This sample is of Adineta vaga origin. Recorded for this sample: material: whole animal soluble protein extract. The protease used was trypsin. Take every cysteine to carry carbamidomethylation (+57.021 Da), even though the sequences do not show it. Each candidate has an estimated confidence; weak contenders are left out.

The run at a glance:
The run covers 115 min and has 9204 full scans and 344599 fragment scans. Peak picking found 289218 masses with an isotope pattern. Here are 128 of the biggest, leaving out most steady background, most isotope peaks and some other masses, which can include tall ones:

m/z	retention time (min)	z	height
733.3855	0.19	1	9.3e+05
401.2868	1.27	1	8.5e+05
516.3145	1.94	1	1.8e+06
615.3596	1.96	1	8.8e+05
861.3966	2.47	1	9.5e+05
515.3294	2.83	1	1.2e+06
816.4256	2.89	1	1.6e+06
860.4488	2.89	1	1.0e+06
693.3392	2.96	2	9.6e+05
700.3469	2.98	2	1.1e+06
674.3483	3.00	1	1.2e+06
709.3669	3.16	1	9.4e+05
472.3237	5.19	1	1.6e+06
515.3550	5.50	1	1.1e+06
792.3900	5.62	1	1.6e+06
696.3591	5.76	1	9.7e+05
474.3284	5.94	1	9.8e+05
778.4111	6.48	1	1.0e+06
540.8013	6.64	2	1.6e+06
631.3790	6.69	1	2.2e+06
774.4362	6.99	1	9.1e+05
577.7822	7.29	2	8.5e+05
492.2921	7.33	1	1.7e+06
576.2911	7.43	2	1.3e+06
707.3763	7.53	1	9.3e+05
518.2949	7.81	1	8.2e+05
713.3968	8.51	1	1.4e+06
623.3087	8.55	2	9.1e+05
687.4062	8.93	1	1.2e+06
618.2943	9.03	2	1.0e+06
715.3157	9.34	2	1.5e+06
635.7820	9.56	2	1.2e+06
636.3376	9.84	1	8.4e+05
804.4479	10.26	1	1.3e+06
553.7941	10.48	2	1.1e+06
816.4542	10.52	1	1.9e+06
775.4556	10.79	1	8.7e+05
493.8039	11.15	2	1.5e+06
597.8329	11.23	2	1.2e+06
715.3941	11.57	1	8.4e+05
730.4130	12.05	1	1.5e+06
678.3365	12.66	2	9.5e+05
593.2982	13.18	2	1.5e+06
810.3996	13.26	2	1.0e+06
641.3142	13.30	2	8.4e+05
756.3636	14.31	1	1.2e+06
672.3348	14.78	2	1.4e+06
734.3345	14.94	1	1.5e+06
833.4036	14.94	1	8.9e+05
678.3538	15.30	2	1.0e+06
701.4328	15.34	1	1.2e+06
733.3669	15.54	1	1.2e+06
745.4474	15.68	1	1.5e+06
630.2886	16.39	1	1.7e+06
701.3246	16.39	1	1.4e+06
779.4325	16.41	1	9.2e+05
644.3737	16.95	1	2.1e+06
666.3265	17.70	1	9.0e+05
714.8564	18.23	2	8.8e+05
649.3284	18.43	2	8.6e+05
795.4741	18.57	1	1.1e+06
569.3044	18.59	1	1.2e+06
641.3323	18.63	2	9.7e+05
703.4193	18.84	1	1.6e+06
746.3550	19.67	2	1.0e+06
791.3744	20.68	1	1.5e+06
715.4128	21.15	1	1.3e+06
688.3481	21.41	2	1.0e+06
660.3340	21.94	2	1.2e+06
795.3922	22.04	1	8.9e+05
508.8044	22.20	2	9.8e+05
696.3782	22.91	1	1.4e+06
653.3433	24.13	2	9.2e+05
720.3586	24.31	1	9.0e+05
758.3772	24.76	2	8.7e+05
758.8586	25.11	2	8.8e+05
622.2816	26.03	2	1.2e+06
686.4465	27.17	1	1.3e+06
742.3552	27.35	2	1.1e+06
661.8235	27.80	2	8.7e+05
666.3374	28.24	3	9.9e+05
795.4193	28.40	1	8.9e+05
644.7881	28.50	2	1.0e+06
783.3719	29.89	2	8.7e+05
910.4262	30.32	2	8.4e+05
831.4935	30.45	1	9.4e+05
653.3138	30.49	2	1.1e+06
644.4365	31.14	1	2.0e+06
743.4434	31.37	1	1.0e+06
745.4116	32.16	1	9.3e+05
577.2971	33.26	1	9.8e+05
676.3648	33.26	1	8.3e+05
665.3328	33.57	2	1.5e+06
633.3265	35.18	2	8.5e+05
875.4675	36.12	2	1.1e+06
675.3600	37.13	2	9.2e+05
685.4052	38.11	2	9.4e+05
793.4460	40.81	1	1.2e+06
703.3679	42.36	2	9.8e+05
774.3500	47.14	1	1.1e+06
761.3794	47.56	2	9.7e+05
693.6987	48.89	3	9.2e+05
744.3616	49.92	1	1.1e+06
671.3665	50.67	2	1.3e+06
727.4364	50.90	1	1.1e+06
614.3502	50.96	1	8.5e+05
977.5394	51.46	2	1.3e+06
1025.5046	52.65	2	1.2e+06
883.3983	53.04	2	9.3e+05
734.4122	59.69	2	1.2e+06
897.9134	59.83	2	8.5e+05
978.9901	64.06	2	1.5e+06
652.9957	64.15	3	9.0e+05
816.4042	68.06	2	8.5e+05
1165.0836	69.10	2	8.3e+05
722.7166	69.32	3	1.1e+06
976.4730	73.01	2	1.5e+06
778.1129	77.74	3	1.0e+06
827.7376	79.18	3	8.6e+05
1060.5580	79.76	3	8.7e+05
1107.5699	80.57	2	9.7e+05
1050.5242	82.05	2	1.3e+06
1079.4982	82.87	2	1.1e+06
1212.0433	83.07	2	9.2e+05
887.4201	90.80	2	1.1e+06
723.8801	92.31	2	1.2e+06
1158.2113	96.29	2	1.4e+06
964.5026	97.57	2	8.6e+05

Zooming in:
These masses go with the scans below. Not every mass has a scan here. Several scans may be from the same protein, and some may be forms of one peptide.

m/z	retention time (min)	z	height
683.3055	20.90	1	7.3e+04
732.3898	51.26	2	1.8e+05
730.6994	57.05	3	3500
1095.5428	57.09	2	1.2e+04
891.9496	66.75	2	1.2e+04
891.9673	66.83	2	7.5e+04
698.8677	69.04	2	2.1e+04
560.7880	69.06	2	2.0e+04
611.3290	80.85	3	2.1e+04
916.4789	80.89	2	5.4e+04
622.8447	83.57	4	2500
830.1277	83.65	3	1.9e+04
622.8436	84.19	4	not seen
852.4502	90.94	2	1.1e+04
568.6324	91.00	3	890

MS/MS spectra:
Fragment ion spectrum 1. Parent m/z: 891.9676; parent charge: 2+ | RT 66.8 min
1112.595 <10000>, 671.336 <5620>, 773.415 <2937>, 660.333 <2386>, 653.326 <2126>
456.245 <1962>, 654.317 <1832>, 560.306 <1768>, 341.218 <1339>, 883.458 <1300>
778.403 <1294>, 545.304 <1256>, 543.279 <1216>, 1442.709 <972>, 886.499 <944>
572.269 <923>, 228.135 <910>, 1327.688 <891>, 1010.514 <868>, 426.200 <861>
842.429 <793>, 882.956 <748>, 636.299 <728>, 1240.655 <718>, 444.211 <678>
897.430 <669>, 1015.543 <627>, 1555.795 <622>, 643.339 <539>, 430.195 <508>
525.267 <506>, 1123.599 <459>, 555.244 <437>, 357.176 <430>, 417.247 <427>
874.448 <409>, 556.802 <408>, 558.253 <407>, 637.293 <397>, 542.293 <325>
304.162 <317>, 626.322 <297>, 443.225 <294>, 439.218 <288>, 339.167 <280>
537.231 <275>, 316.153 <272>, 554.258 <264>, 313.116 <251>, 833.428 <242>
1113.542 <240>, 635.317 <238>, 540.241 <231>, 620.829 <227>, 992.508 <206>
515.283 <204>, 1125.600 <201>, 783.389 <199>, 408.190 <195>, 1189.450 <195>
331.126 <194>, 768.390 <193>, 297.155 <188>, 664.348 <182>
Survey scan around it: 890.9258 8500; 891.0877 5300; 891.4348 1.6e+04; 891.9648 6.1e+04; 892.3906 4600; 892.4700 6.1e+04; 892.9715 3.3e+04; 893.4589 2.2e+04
Best candidate: VQLDSQPEIIDQLER
P(correct): 0.99
Source protein: a variant or close relative of Clp R domain-containing protein (EDS130_LOCUS41518, A0A815RTB3, Adineta ricciae)
Ions assigned:
228.135 → b2
304.162 → y2
313.116 → internal-DSQ-H2O
316.153 → internal-LDS
331.126 → internal-DSQ
341.218 → b3
357.176 → internal-QLD
417.247 → y3
439.218 → b4-NH3
444.211 → internal-QLDS
456.245 → b4
515.283 → a5
525.267 → b5-H2O
543.279 → b5
545.304 → y4
556.802 → y9²⁺
620.829 → y10²⁺
643.339 → a6
653.326 → b6-H2O
660.333 → y5
664.348 → y11²⁺
671.336 → b6
768.390 → b7
773.415 → y6
778.403 → y13²⁺
833.428 → y14-H2O²⁺
842.429 → y14²⁺
882.956 → prec-H2O²⁺
883.458 → prec-NH3²⁺
886.499 → y7
897.430 → b8
992.508 → b9-H2O
1010.514 → b9
1015.543 → y8
1112.595 → y9
1123.599 → b10
1240.655 → y10
1327.688 → y11
1442.709 → y12
1555.795 → y13

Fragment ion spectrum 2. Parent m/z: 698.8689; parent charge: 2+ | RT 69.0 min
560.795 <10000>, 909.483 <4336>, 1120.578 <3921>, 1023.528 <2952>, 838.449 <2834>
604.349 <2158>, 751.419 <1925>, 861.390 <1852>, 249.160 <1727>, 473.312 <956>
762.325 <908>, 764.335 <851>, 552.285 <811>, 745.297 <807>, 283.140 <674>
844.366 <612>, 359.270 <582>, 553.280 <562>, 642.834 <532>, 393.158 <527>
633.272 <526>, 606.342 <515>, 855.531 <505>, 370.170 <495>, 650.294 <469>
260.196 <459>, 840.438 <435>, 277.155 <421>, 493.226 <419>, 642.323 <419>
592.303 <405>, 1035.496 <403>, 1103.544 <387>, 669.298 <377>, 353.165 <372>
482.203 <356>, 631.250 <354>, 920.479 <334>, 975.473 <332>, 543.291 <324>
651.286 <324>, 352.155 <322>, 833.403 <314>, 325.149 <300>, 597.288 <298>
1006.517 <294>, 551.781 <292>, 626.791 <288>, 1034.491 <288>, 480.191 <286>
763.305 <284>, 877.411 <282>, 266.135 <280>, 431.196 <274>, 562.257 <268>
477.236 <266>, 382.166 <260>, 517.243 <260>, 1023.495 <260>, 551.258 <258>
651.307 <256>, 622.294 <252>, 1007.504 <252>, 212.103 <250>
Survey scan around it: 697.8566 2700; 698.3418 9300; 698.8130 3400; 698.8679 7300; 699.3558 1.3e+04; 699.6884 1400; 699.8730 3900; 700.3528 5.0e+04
Best candidate: LYPNASFMNVLK
P(correct): 0.99
Source protein: a variant or close relative of Clp R domain-containing protein (EDS130_LOCUS41518, A0A815RTB3, Adineta ricciae)
Ions assigned:
212.103 → internal-PN
249.160 → a2
260.196 → y2
277.155 → b2
283.140 → internal-PNA
359.270 → y3
370.170 → internal-PNAS
393.158 → internal-FMN
473.312 → y4
480.191 → internal-SFMN
517.243 → internal-PNASF
551.781 → y10-H2O²⁺
552.285 → y10-NH3²⁺
560.795 → y10²⁺
604.349 → y5
642.323 → y11²⁺
751.419 → y6
838.449 → y7
909.483 → y8
1006.517 → y9-NH3
1023.528 → y9
1103.544 → y10-NH3
1120.578 → y10

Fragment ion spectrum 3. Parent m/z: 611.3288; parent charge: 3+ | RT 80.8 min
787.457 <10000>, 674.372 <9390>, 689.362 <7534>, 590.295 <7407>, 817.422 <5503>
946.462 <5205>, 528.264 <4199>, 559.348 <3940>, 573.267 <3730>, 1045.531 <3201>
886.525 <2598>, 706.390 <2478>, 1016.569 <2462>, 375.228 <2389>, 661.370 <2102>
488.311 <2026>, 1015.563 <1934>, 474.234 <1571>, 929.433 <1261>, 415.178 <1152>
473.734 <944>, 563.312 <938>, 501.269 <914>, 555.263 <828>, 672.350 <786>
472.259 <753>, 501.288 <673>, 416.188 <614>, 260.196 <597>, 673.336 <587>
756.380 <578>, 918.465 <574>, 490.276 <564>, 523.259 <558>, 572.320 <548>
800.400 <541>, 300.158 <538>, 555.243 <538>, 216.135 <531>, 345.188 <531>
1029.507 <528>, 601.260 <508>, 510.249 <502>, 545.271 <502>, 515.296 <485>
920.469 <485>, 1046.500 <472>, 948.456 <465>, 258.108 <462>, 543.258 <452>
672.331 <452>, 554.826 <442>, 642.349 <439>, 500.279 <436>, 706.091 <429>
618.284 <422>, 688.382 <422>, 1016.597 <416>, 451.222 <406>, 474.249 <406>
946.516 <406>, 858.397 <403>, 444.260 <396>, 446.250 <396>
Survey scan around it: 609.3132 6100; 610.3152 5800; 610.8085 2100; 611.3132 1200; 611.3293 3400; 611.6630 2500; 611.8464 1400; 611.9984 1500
Best candidate: unidentified

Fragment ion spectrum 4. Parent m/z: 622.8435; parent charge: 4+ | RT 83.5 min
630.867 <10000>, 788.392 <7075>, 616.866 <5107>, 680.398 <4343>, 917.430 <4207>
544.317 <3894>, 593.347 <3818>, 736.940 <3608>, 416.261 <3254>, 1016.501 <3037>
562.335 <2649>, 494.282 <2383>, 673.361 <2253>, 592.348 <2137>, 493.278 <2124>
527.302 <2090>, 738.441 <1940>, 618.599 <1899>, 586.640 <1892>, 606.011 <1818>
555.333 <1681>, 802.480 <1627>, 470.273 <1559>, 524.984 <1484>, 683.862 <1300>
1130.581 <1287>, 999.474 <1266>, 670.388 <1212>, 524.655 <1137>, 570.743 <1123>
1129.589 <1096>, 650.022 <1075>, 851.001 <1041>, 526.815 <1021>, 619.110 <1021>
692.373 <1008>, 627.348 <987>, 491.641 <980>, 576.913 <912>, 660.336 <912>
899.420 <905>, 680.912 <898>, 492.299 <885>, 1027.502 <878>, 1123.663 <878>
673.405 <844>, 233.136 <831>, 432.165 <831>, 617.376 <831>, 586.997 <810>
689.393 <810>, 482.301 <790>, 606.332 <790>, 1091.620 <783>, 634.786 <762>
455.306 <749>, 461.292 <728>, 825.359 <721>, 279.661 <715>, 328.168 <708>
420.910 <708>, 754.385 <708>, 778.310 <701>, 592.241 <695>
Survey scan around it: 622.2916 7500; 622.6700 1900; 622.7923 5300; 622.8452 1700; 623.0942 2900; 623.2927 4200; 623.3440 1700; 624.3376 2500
Best candidate: HIELVPLHLAHVLVEDEQGLAR
P(correct): 0.90
Source protein: Clp R domain-containing protein (EDS130_LOCUS41518, A0A815RTB3, Adineta ricciae)
Ions assigned:
233.136 → b2-H2O
416.261 → y4
420.910 → b11³⁺
470.273 → b8²⁺
493.278 → b4
524.655 → b14³⁺
526.815 → b9²⁺
527.302 → y5-NH3
544.317 → y5
562.335 → b10²⁺
592.348 → b5
606.011 → b16³⁺
618.599 → prec-NH3⁴⁺
630.867 → b11²⁺
673.361 → y6
680.398 → b12²⁺
689.393 → b6
736.940 → b13²⁺
788.392 → y7
802.480 → b7
851.001 → b15²⁺
899.420 → y8-H2O
917.430 → y8
999.474 → y9-NH3
1016.501 → y9
1123.663 → b10
1129.589 → y10

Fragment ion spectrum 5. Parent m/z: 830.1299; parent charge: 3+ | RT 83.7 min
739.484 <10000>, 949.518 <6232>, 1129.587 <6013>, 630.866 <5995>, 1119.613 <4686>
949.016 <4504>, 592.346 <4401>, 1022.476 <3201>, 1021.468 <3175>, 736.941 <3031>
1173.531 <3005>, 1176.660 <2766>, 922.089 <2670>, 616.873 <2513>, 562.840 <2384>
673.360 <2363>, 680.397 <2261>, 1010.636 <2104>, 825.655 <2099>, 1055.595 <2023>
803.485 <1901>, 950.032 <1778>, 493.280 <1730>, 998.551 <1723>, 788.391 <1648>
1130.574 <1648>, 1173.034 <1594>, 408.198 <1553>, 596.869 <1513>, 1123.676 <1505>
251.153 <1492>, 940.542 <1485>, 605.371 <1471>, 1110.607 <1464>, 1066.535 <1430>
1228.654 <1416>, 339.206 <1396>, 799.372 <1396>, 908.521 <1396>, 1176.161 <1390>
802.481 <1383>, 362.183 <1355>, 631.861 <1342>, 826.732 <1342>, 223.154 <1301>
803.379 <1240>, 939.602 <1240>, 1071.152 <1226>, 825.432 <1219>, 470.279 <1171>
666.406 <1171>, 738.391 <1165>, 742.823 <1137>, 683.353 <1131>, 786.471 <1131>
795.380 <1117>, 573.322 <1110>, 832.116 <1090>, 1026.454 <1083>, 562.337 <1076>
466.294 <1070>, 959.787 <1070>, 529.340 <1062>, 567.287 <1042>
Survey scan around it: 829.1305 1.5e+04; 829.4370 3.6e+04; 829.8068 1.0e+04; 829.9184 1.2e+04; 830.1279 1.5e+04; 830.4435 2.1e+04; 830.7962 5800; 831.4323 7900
Same neutral mass as scan 4, at another charge and at about the same time. Recurring here: scan 4's b10, b10²⁺, b11²⁺, b12²⁺, b13²⁺, y6, y7 and y10.
Best candidate: HIELVPLHLAHVLVEDEQGLAR
P(correct): 0.99
Source protein: Clp R domain-containing protein (EDS130_LOCUS41518, A0A815RTB3, Adineta ricciae)
Ions assigned:
223.154 → a2
251.153 → b2
362.183 → b3-H2O
470.279 → b8²⁺
493.280 → b4
562.337 → b10²⁺
592.346 → b5
630.866 → b11²⁺
673.360 → y6
680.397 → b12²⁺
683.353 → y12²⁺
736.941 → b13²⁺
786.471 → b14²⁺
788.391 → y7
802.481 → b7
908.521 → b16²⁺
949.016 → y17²⁺
949.518 → y17²⁺ 13C
998.551 → y18²⁺
1110.607 → y20-H2O²⁺
1119.613 → y20²⁺
1123.676 → b10
1129.587 → y10
1176.161 → y21²⁺
1176.660 → y21²⁺ 13C
1228.654 → y11
Probably co-isolated: ALSAMGLHSPTPIQAATVPIALLGR/3 at m/z 829.14, with y7 739.484, y9 939.602, y10 1010.636, b11 1066.535

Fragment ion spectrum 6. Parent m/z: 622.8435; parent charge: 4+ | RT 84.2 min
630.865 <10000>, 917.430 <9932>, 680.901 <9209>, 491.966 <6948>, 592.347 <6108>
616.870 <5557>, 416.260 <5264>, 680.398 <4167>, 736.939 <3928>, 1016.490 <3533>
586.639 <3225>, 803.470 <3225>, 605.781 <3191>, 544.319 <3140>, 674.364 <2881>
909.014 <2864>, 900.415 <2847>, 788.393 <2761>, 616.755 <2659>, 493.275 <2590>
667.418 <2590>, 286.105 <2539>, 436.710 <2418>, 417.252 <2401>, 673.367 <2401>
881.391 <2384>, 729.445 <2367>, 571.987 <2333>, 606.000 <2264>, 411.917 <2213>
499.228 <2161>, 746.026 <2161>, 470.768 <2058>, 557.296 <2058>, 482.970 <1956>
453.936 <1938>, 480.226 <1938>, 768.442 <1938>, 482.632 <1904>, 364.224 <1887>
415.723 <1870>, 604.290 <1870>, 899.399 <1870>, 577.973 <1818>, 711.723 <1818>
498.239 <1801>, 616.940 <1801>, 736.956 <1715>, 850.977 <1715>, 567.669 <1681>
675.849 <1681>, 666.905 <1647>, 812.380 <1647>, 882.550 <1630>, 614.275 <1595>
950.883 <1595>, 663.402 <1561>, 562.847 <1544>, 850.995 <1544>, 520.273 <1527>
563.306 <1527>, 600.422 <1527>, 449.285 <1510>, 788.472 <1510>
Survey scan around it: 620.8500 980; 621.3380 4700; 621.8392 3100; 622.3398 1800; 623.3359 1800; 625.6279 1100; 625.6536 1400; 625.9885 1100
The same precursor as scan 4. Recurring here: scan 4's b15²⁺, b16³⁺, y4, y5, y6, y7, y8 and y9.
Best candidate: HIELVPLHLAHVLVEDEQGLAR
P(correct): 0.90
Source protein: Clp R domain-containing protein (EDS130_LOCUS41518, A0A815RTB3, Adineta ricciae)
Ions assigned:
416.260 → y4
449.285 → internal-HVLV
453.936 → b12³⁺
493.275 → b4
544.319 → y5
567.669 → b15³⁺
592.347 → b5
606.000 → b16³⁺
630.865 → b11²⁺
673.367 → y6
674.364 → y12-H2O²⁺
680.398 → b12²⁺
736.939 → b13²⁺
788.393 → y7
850.995 → b15²⁺
900.415 → y8-NH3
917.430 → y8
1016.490 → y9

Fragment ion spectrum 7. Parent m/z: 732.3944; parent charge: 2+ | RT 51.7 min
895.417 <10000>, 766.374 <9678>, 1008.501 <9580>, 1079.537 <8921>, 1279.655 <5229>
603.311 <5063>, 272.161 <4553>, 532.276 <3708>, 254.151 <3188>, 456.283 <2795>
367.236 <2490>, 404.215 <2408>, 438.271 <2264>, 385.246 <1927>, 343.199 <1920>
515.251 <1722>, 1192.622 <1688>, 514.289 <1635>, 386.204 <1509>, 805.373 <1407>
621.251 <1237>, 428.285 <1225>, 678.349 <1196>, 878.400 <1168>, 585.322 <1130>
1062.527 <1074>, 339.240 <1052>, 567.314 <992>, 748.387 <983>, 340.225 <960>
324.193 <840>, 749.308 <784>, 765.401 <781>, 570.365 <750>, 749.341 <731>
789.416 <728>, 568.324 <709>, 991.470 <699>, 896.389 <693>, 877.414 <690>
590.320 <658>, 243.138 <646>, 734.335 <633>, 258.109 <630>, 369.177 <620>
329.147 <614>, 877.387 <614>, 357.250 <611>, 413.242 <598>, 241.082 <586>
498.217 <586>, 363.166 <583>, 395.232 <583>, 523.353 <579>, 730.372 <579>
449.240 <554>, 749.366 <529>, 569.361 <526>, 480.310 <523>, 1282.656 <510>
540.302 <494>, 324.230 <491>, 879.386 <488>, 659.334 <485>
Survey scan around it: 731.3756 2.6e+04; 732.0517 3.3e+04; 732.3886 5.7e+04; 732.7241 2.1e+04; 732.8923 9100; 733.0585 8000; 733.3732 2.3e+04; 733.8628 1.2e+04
Best candidate: AISLALEYAQEQK
P(correct): 0.99
Source protein: a variant or close relative of Clp R domain-containing protein (EDS130_LOCUS41518, A0A815RTB3, Adineta ricciae)
Ions assigned:
254.151 → b3-H2O
258.109 → internal-QE
272.161 → b3
329.147 → internal-AQE
357.250 → a4
363.166 → internal-YAQ
367.236 → b4-H2O
385.246 → b4
386.204 → y3-H2O
404.215 → y3
428.285 → a5
438.271 → b5-H2O
456.283 → b5
515.251 → y4-NH3
532.276 → y4
603.311 → y5
749.341 → y6-NH3
766.374 → y6
877.414 → y7-H2O
895.417 → y7
991.470 → y8-NH3
1008.501 → y8
1079.537 → y9
1192.622 → y10
1279.655 → y11

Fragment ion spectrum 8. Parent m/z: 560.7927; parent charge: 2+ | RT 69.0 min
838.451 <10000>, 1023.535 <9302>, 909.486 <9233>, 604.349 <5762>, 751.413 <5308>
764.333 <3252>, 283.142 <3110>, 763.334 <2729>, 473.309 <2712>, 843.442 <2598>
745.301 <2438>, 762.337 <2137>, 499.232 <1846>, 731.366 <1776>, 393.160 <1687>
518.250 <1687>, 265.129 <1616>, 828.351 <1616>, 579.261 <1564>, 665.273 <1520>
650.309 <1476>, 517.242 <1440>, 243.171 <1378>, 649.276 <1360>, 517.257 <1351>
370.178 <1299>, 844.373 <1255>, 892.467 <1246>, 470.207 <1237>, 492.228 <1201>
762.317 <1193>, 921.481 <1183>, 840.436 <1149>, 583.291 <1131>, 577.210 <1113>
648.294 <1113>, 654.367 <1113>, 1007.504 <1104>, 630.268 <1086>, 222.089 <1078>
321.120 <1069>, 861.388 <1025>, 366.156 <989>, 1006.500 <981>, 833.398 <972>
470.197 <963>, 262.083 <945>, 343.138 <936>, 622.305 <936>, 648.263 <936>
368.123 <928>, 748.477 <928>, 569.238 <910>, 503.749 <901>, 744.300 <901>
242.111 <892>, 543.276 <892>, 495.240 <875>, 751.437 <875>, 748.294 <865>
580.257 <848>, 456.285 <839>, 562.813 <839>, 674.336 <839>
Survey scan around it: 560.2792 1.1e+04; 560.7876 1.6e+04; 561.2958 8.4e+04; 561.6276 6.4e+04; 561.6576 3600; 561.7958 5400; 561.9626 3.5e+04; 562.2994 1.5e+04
Relative to scan 2, the neutral mass is about 276.15 Da lighter. The two peak together, so the shorter may have broken off the longer in the ion source. Shared peaks include scan 2's y4, y5, y6, y7, y8 and y9.
Best candidate: PNASFMNVLK
P(correct): 0.99
Source protein: a variant or close relative of Clp R domain-containing protein (EDS130_LOCUS41518, A0A815RTB3, Adineta ricciae)
Ions assigned:
243.171 → y2-NH3
265.129 → b3-H2O
283.142 → b3
370.178 → b4
393.160 → internal-FMN
456.285 → y4-NH3
473.309 → y4
492.228 → internal-FMNV
499.232 → b5-H2O
503.749 → y9-NH3²⁺
517.242 → b5
604.349 → y5
630.268 → b6-H2O
648.294 → b6
744.300 → b7-H2O
745.301 → b7-NH3
751.413 → y6
762.317 → b7
833.398 → a8
838.451 → y7
844.373 → b8-NH3
861.388 → b8
892.467 → y8-NH3
909.486 → y8
1006.500 → y9-NH3
1007.504 → y9-NH3 13C
1023.535 → y9

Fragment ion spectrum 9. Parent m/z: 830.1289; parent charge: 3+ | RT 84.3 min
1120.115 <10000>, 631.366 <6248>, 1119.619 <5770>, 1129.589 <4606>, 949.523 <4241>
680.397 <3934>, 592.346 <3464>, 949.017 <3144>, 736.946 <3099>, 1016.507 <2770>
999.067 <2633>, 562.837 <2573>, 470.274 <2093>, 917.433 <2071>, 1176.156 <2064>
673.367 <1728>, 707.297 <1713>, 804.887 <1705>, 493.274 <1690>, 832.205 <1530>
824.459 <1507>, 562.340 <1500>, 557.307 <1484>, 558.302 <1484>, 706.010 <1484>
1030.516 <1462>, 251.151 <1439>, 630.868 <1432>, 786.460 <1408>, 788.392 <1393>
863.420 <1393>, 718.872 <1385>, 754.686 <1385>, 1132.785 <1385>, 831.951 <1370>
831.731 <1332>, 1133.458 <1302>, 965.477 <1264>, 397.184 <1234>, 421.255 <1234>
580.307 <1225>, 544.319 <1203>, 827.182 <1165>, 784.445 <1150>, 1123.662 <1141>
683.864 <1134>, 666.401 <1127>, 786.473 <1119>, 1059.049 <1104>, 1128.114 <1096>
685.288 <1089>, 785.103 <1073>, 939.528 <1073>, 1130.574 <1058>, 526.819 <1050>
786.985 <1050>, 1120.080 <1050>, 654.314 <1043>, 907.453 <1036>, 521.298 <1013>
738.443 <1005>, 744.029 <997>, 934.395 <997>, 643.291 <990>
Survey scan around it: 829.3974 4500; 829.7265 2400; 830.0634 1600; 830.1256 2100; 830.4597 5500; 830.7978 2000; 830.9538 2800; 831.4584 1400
The same precursor as scan 5. Recurring here: that scan's b13²⁺, b14²⁺, y6, y7, y10, y17²⁺, y20²⁺ and y21²⁺.
Best candidate: HIELVPLHLAHVLVEDEQGLAR
P(correct): 0.99
Source protein: Clp R domain-containing protein (EDS130_LOCUS41518, A0A815RTB3, Adineta ricciae)
Ions assigned:
251.151 → b2
421.255 → internal-LAHV
470.274 → b8²⁺
493.274 → b4
526.819 → b9²⁺
544.319 → y5
562.340 → b10²⁺
592.346 → b5
630.868 → b11²⁺
673.367 → y6
680.397 → b12²⁺
718.872 → y13²⁺
736.946 → b13²⁺
784.445 → y21³⁺
786.473 → b14²⁺
788.392 → y7
824.459 → prec-NH3³⁺
917.433 → y8
939.528 → b8
949.017 → y17²⁺
949.523 → y17²⁺ 13C
1016.507 → y9
1119.619 → y20²⁺
1120.115 → y20²⁺ 13C
1123.662 → b10
1129.589 → y10
1176.156 → y21²⁺

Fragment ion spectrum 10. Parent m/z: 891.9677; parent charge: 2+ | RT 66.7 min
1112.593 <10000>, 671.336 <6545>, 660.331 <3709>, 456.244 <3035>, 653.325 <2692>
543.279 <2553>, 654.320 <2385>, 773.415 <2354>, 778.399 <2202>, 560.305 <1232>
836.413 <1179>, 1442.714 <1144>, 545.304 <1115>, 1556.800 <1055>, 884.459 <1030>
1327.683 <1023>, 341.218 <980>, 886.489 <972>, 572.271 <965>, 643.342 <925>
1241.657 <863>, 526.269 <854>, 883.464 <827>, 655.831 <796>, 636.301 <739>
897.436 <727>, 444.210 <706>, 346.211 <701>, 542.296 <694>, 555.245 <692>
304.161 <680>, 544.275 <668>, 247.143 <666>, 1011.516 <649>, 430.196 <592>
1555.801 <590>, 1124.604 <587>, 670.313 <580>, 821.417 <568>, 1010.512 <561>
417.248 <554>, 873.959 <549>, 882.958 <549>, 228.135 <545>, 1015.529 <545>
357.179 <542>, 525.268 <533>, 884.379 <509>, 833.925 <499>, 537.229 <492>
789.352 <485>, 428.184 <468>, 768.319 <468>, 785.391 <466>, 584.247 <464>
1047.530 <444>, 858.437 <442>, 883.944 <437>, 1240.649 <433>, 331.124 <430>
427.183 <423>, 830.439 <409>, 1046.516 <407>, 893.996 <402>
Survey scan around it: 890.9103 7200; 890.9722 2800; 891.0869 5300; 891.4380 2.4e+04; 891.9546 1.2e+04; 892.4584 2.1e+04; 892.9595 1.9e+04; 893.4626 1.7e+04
The same precursor as scan 1 and at about the same time. Shared peaks include that scan's y7, y8, y9, y10, y11, y12, y13 and y13²⁺.
Best candidate: VQLDSQPEIIDQLER
P(correct): 0.99
Source protein: a variant or close relative of Clp R domain-containing protein (EDS130_LOCUS41518, A0A815RTB3, Adineta ricciae)
Ions assigned:
228.135 → b2
304.161 → y2
331.124 → internal-DSQ
341.218 → b3
357.179 → internal-QLD
417.248 → y3
444.210 → internal-QLDS
456.244 → b4
525.268 → b5-H2O
543.279 → b5
545.304 → y4
643.342 → a6
653.325 → b6-H2O
655.831 → y11-NH3²⁺
660.331 → y5
671.336 → b6
773.415 → y6
778.399 → y13²⁺
833.925 → y14-NH3²⁺
882.958 → prec-H2O²⁺
883.464 → prec-NH3²⁺
886.489 → y7
897.436 → b8
1010.512 → b9
1011.516 → b9 13C
1015.529 → y8
1112.593 → y9
1240.649 → y10
1327.683 → y11
1442.714 → y12
1555.801 → y13
1556.800 → y13 13C

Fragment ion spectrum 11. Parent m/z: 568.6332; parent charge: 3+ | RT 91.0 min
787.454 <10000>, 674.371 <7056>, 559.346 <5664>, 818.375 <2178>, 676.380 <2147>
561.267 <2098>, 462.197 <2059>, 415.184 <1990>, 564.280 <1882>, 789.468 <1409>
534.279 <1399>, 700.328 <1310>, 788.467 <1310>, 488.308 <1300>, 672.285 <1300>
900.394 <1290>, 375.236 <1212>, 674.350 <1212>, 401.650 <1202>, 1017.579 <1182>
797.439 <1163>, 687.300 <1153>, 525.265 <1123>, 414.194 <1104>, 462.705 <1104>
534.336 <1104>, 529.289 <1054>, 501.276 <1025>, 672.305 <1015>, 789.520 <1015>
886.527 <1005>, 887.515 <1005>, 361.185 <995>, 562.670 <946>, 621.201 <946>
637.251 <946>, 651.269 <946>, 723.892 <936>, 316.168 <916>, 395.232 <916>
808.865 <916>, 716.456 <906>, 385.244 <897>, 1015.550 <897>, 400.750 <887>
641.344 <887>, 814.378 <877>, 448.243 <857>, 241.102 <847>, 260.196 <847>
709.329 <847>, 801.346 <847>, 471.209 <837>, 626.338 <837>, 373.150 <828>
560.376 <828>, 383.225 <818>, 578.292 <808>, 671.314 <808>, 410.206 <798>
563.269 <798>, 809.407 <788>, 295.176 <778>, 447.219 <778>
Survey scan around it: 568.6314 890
Best candidate: no confident match

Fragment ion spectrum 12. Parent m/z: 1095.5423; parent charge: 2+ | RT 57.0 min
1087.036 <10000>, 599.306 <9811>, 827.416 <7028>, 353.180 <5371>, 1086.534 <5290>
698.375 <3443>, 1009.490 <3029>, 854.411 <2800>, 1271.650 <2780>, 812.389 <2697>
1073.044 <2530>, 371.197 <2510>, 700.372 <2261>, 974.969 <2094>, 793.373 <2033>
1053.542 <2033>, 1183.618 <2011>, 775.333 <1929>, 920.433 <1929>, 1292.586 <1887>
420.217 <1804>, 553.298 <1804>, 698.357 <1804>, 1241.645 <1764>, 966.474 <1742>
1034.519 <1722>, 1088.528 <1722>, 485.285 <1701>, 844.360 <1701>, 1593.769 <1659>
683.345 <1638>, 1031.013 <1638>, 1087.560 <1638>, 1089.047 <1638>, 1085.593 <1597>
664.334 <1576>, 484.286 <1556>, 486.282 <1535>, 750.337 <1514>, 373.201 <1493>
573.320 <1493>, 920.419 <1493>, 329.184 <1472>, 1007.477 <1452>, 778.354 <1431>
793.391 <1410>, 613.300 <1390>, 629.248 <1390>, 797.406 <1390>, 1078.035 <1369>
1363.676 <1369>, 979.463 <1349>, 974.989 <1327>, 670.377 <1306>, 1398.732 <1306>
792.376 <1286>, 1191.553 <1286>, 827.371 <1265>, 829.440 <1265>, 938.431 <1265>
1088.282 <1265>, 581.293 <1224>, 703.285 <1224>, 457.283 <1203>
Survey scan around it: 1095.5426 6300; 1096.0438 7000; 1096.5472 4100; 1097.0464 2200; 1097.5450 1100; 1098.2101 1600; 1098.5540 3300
Best candidate: ELQLDVEATALSQEKDDASK
P(correct): 0.99
Source protein: a variant or close relative of Clp R domain-containing protein (EDS130_LOCUS41518, A0A815RTB3, Adineta ricciae)
Ions assigned:
329.184 → internal-LSQ
353.180 → b3-H2O
371.197 → b3
420.217 → y4
484.286 → b4
581.293 → b5-H2O
599.306 → b5
670.377 → a6
698.375 → b6
775.333 → y7-NH3
792.376 → y7
827.416 → b7
920.433 → y8
1007.477 → y9
1031.013 → y19²⁺
1086.534 → prec-H2O²⁺
1087.036 → prec-NH3²⁺
1183.618 → b11
1363.676 → y13
1398.732 → b13

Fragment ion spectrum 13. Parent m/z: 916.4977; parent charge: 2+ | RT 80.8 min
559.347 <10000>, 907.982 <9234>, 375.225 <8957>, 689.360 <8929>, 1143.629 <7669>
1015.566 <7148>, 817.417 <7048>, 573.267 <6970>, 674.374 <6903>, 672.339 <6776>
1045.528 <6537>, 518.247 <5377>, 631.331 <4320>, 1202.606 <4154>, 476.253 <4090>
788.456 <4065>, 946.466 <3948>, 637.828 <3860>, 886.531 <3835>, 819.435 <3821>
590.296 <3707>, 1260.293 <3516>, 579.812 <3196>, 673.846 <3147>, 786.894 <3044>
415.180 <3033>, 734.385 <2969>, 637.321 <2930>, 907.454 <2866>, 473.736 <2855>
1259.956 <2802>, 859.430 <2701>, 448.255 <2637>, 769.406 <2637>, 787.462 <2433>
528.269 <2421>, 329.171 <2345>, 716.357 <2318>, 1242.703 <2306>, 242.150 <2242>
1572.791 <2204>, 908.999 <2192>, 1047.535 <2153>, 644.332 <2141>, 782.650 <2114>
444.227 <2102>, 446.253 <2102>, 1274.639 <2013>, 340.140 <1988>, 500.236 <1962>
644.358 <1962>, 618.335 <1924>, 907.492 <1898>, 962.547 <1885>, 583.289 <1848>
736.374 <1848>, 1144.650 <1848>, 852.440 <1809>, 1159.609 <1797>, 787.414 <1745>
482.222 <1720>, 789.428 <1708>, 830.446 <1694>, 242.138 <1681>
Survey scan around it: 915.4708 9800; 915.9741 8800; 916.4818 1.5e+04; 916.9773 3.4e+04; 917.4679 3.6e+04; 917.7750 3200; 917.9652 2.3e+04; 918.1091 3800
Best candidate: no confident match

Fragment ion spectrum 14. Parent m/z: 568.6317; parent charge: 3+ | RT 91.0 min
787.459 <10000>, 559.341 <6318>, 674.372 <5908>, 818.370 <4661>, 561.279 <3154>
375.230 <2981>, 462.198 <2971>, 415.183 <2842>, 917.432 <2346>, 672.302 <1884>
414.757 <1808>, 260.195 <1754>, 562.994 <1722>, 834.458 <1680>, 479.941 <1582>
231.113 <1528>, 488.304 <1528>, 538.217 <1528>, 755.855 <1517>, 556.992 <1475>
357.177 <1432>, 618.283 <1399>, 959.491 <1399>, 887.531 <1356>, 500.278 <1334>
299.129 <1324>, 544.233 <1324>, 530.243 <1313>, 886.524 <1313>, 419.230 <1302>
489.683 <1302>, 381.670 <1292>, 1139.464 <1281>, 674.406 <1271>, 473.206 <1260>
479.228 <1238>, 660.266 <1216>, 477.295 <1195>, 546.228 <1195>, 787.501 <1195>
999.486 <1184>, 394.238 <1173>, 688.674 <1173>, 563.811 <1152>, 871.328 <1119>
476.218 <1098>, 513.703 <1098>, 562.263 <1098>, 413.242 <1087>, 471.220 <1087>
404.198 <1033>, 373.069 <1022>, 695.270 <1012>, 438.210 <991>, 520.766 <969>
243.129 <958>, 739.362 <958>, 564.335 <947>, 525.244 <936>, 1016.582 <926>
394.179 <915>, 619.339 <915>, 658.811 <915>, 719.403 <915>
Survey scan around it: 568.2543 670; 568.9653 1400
Best candidate: unassigned

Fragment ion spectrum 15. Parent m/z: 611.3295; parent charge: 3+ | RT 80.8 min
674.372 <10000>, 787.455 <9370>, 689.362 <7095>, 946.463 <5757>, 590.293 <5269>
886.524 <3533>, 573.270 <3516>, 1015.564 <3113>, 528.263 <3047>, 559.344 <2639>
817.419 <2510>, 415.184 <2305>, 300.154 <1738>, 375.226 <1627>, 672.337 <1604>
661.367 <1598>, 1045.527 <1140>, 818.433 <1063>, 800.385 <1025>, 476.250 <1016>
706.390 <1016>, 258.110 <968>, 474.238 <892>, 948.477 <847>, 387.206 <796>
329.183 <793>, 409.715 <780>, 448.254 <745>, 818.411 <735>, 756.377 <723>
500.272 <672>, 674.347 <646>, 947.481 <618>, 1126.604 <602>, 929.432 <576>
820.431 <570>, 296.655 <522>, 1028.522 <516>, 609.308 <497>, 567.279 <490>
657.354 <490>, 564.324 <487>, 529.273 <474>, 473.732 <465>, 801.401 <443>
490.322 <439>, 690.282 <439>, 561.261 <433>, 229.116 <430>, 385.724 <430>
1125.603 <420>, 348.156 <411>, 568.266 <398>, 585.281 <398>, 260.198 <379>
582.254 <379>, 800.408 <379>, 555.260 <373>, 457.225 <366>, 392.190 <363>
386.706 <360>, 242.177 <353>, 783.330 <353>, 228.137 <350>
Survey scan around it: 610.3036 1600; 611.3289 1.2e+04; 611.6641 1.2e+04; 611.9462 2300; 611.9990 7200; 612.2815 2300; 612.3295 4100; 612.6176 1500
Best candidate: unidentified

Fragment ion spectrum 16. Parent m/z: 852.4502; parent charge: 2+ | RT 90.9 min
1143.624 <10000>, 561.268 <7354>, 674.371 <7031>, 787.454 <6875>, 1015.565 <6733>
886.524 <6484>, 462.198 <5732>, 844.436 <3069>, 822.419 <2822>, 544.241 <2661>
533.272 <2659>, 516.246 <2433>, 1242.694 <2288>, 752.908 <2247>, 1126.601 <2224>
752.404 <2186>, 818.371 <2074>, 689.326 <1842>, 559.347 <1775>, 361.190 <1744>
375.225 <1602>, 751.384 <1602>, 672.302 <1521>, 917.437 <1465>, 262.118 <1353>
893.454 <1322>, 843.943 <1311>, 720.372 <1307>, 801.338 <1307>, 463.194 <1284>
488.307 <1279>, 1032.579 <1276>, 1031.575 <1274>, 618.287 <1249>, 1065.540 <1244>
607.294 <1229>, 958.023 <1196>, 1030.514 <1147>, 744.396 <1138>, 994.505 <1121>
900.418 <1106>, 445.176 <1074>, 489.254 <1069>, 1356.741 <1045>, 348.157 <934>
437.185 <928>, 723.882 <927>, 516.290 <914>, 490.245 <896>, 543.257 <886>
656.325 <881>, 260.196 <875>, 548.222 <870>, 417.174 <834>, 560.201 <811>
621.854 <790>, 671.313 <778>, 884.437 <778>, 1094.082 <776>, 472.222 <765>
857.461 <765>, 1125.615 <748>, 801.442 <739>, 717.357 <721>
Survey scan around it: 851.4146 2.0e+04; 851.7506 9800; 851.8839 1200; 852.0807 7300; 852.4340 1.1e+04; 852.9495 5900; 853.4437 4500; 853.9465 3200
Best candidate: no peptide assigned

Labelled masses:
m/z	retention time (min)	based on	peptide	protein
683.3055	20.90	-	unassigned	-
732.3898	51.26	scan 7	AISLALEYAQEQK	a variant or close relative of Clp R domain-containing protein (A0A815RTB3)
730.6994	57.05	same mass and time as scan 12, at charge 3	ELQLDVEATALSQEKDDASK	a variant or close relative of Clp R domain-containing protein (A0A815RTB3)
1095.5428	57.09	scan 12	ELQLDVEATALSQEKDDASK	a variant or close relative of Clp R domain-containing protein (A0A815RTB3)
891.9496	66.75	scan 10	VQLDSQPEIIDQLER	a variant or close relative of Clp R domain-containing protein (A0A815RTB3)
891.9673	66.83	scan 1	VQLDSQPEIIDQLER	a variant or close relative of Clp R domain-containing protein (A0A815RTB3)
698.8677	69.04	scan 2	LYPNASFMNVLK	a variant or close relative of Clp R domain-containing protein (A0A815RTB3)
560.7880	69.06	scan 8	PNASFMNVLK	a variant or close relative of Clp R domain-containing protein (A0A815RTB3)
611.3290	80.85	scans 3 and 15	unassigned	-
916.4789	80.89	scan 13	unassigned	-
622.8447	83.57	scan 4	HIELVPLHLAHVLVEDEQGLAR	Clp R domain-containing protein (A0A815RTB3)
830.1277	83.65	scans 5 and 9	HIELVPLHLAHVLVEDEQGLAR	Clp R domain-containing protein (A0A815RTB3)
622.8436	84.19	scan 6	HIELVPLHLAHVLVEDEQGLAR	Clp R domain-containing protein (A0A815RTB3)
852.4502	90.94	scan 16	unassigned	-
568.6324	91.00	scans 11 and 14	unassigned	-

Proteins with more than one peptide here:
- Scans 1, 2, 4, 5, 6, 7, 8, 9, 10 and 12: 6 peptides of Clp R domain-containing protein (EDS130_LOCUS41518, A0A815RTB3, Adineta ricciae) or of its close relatives.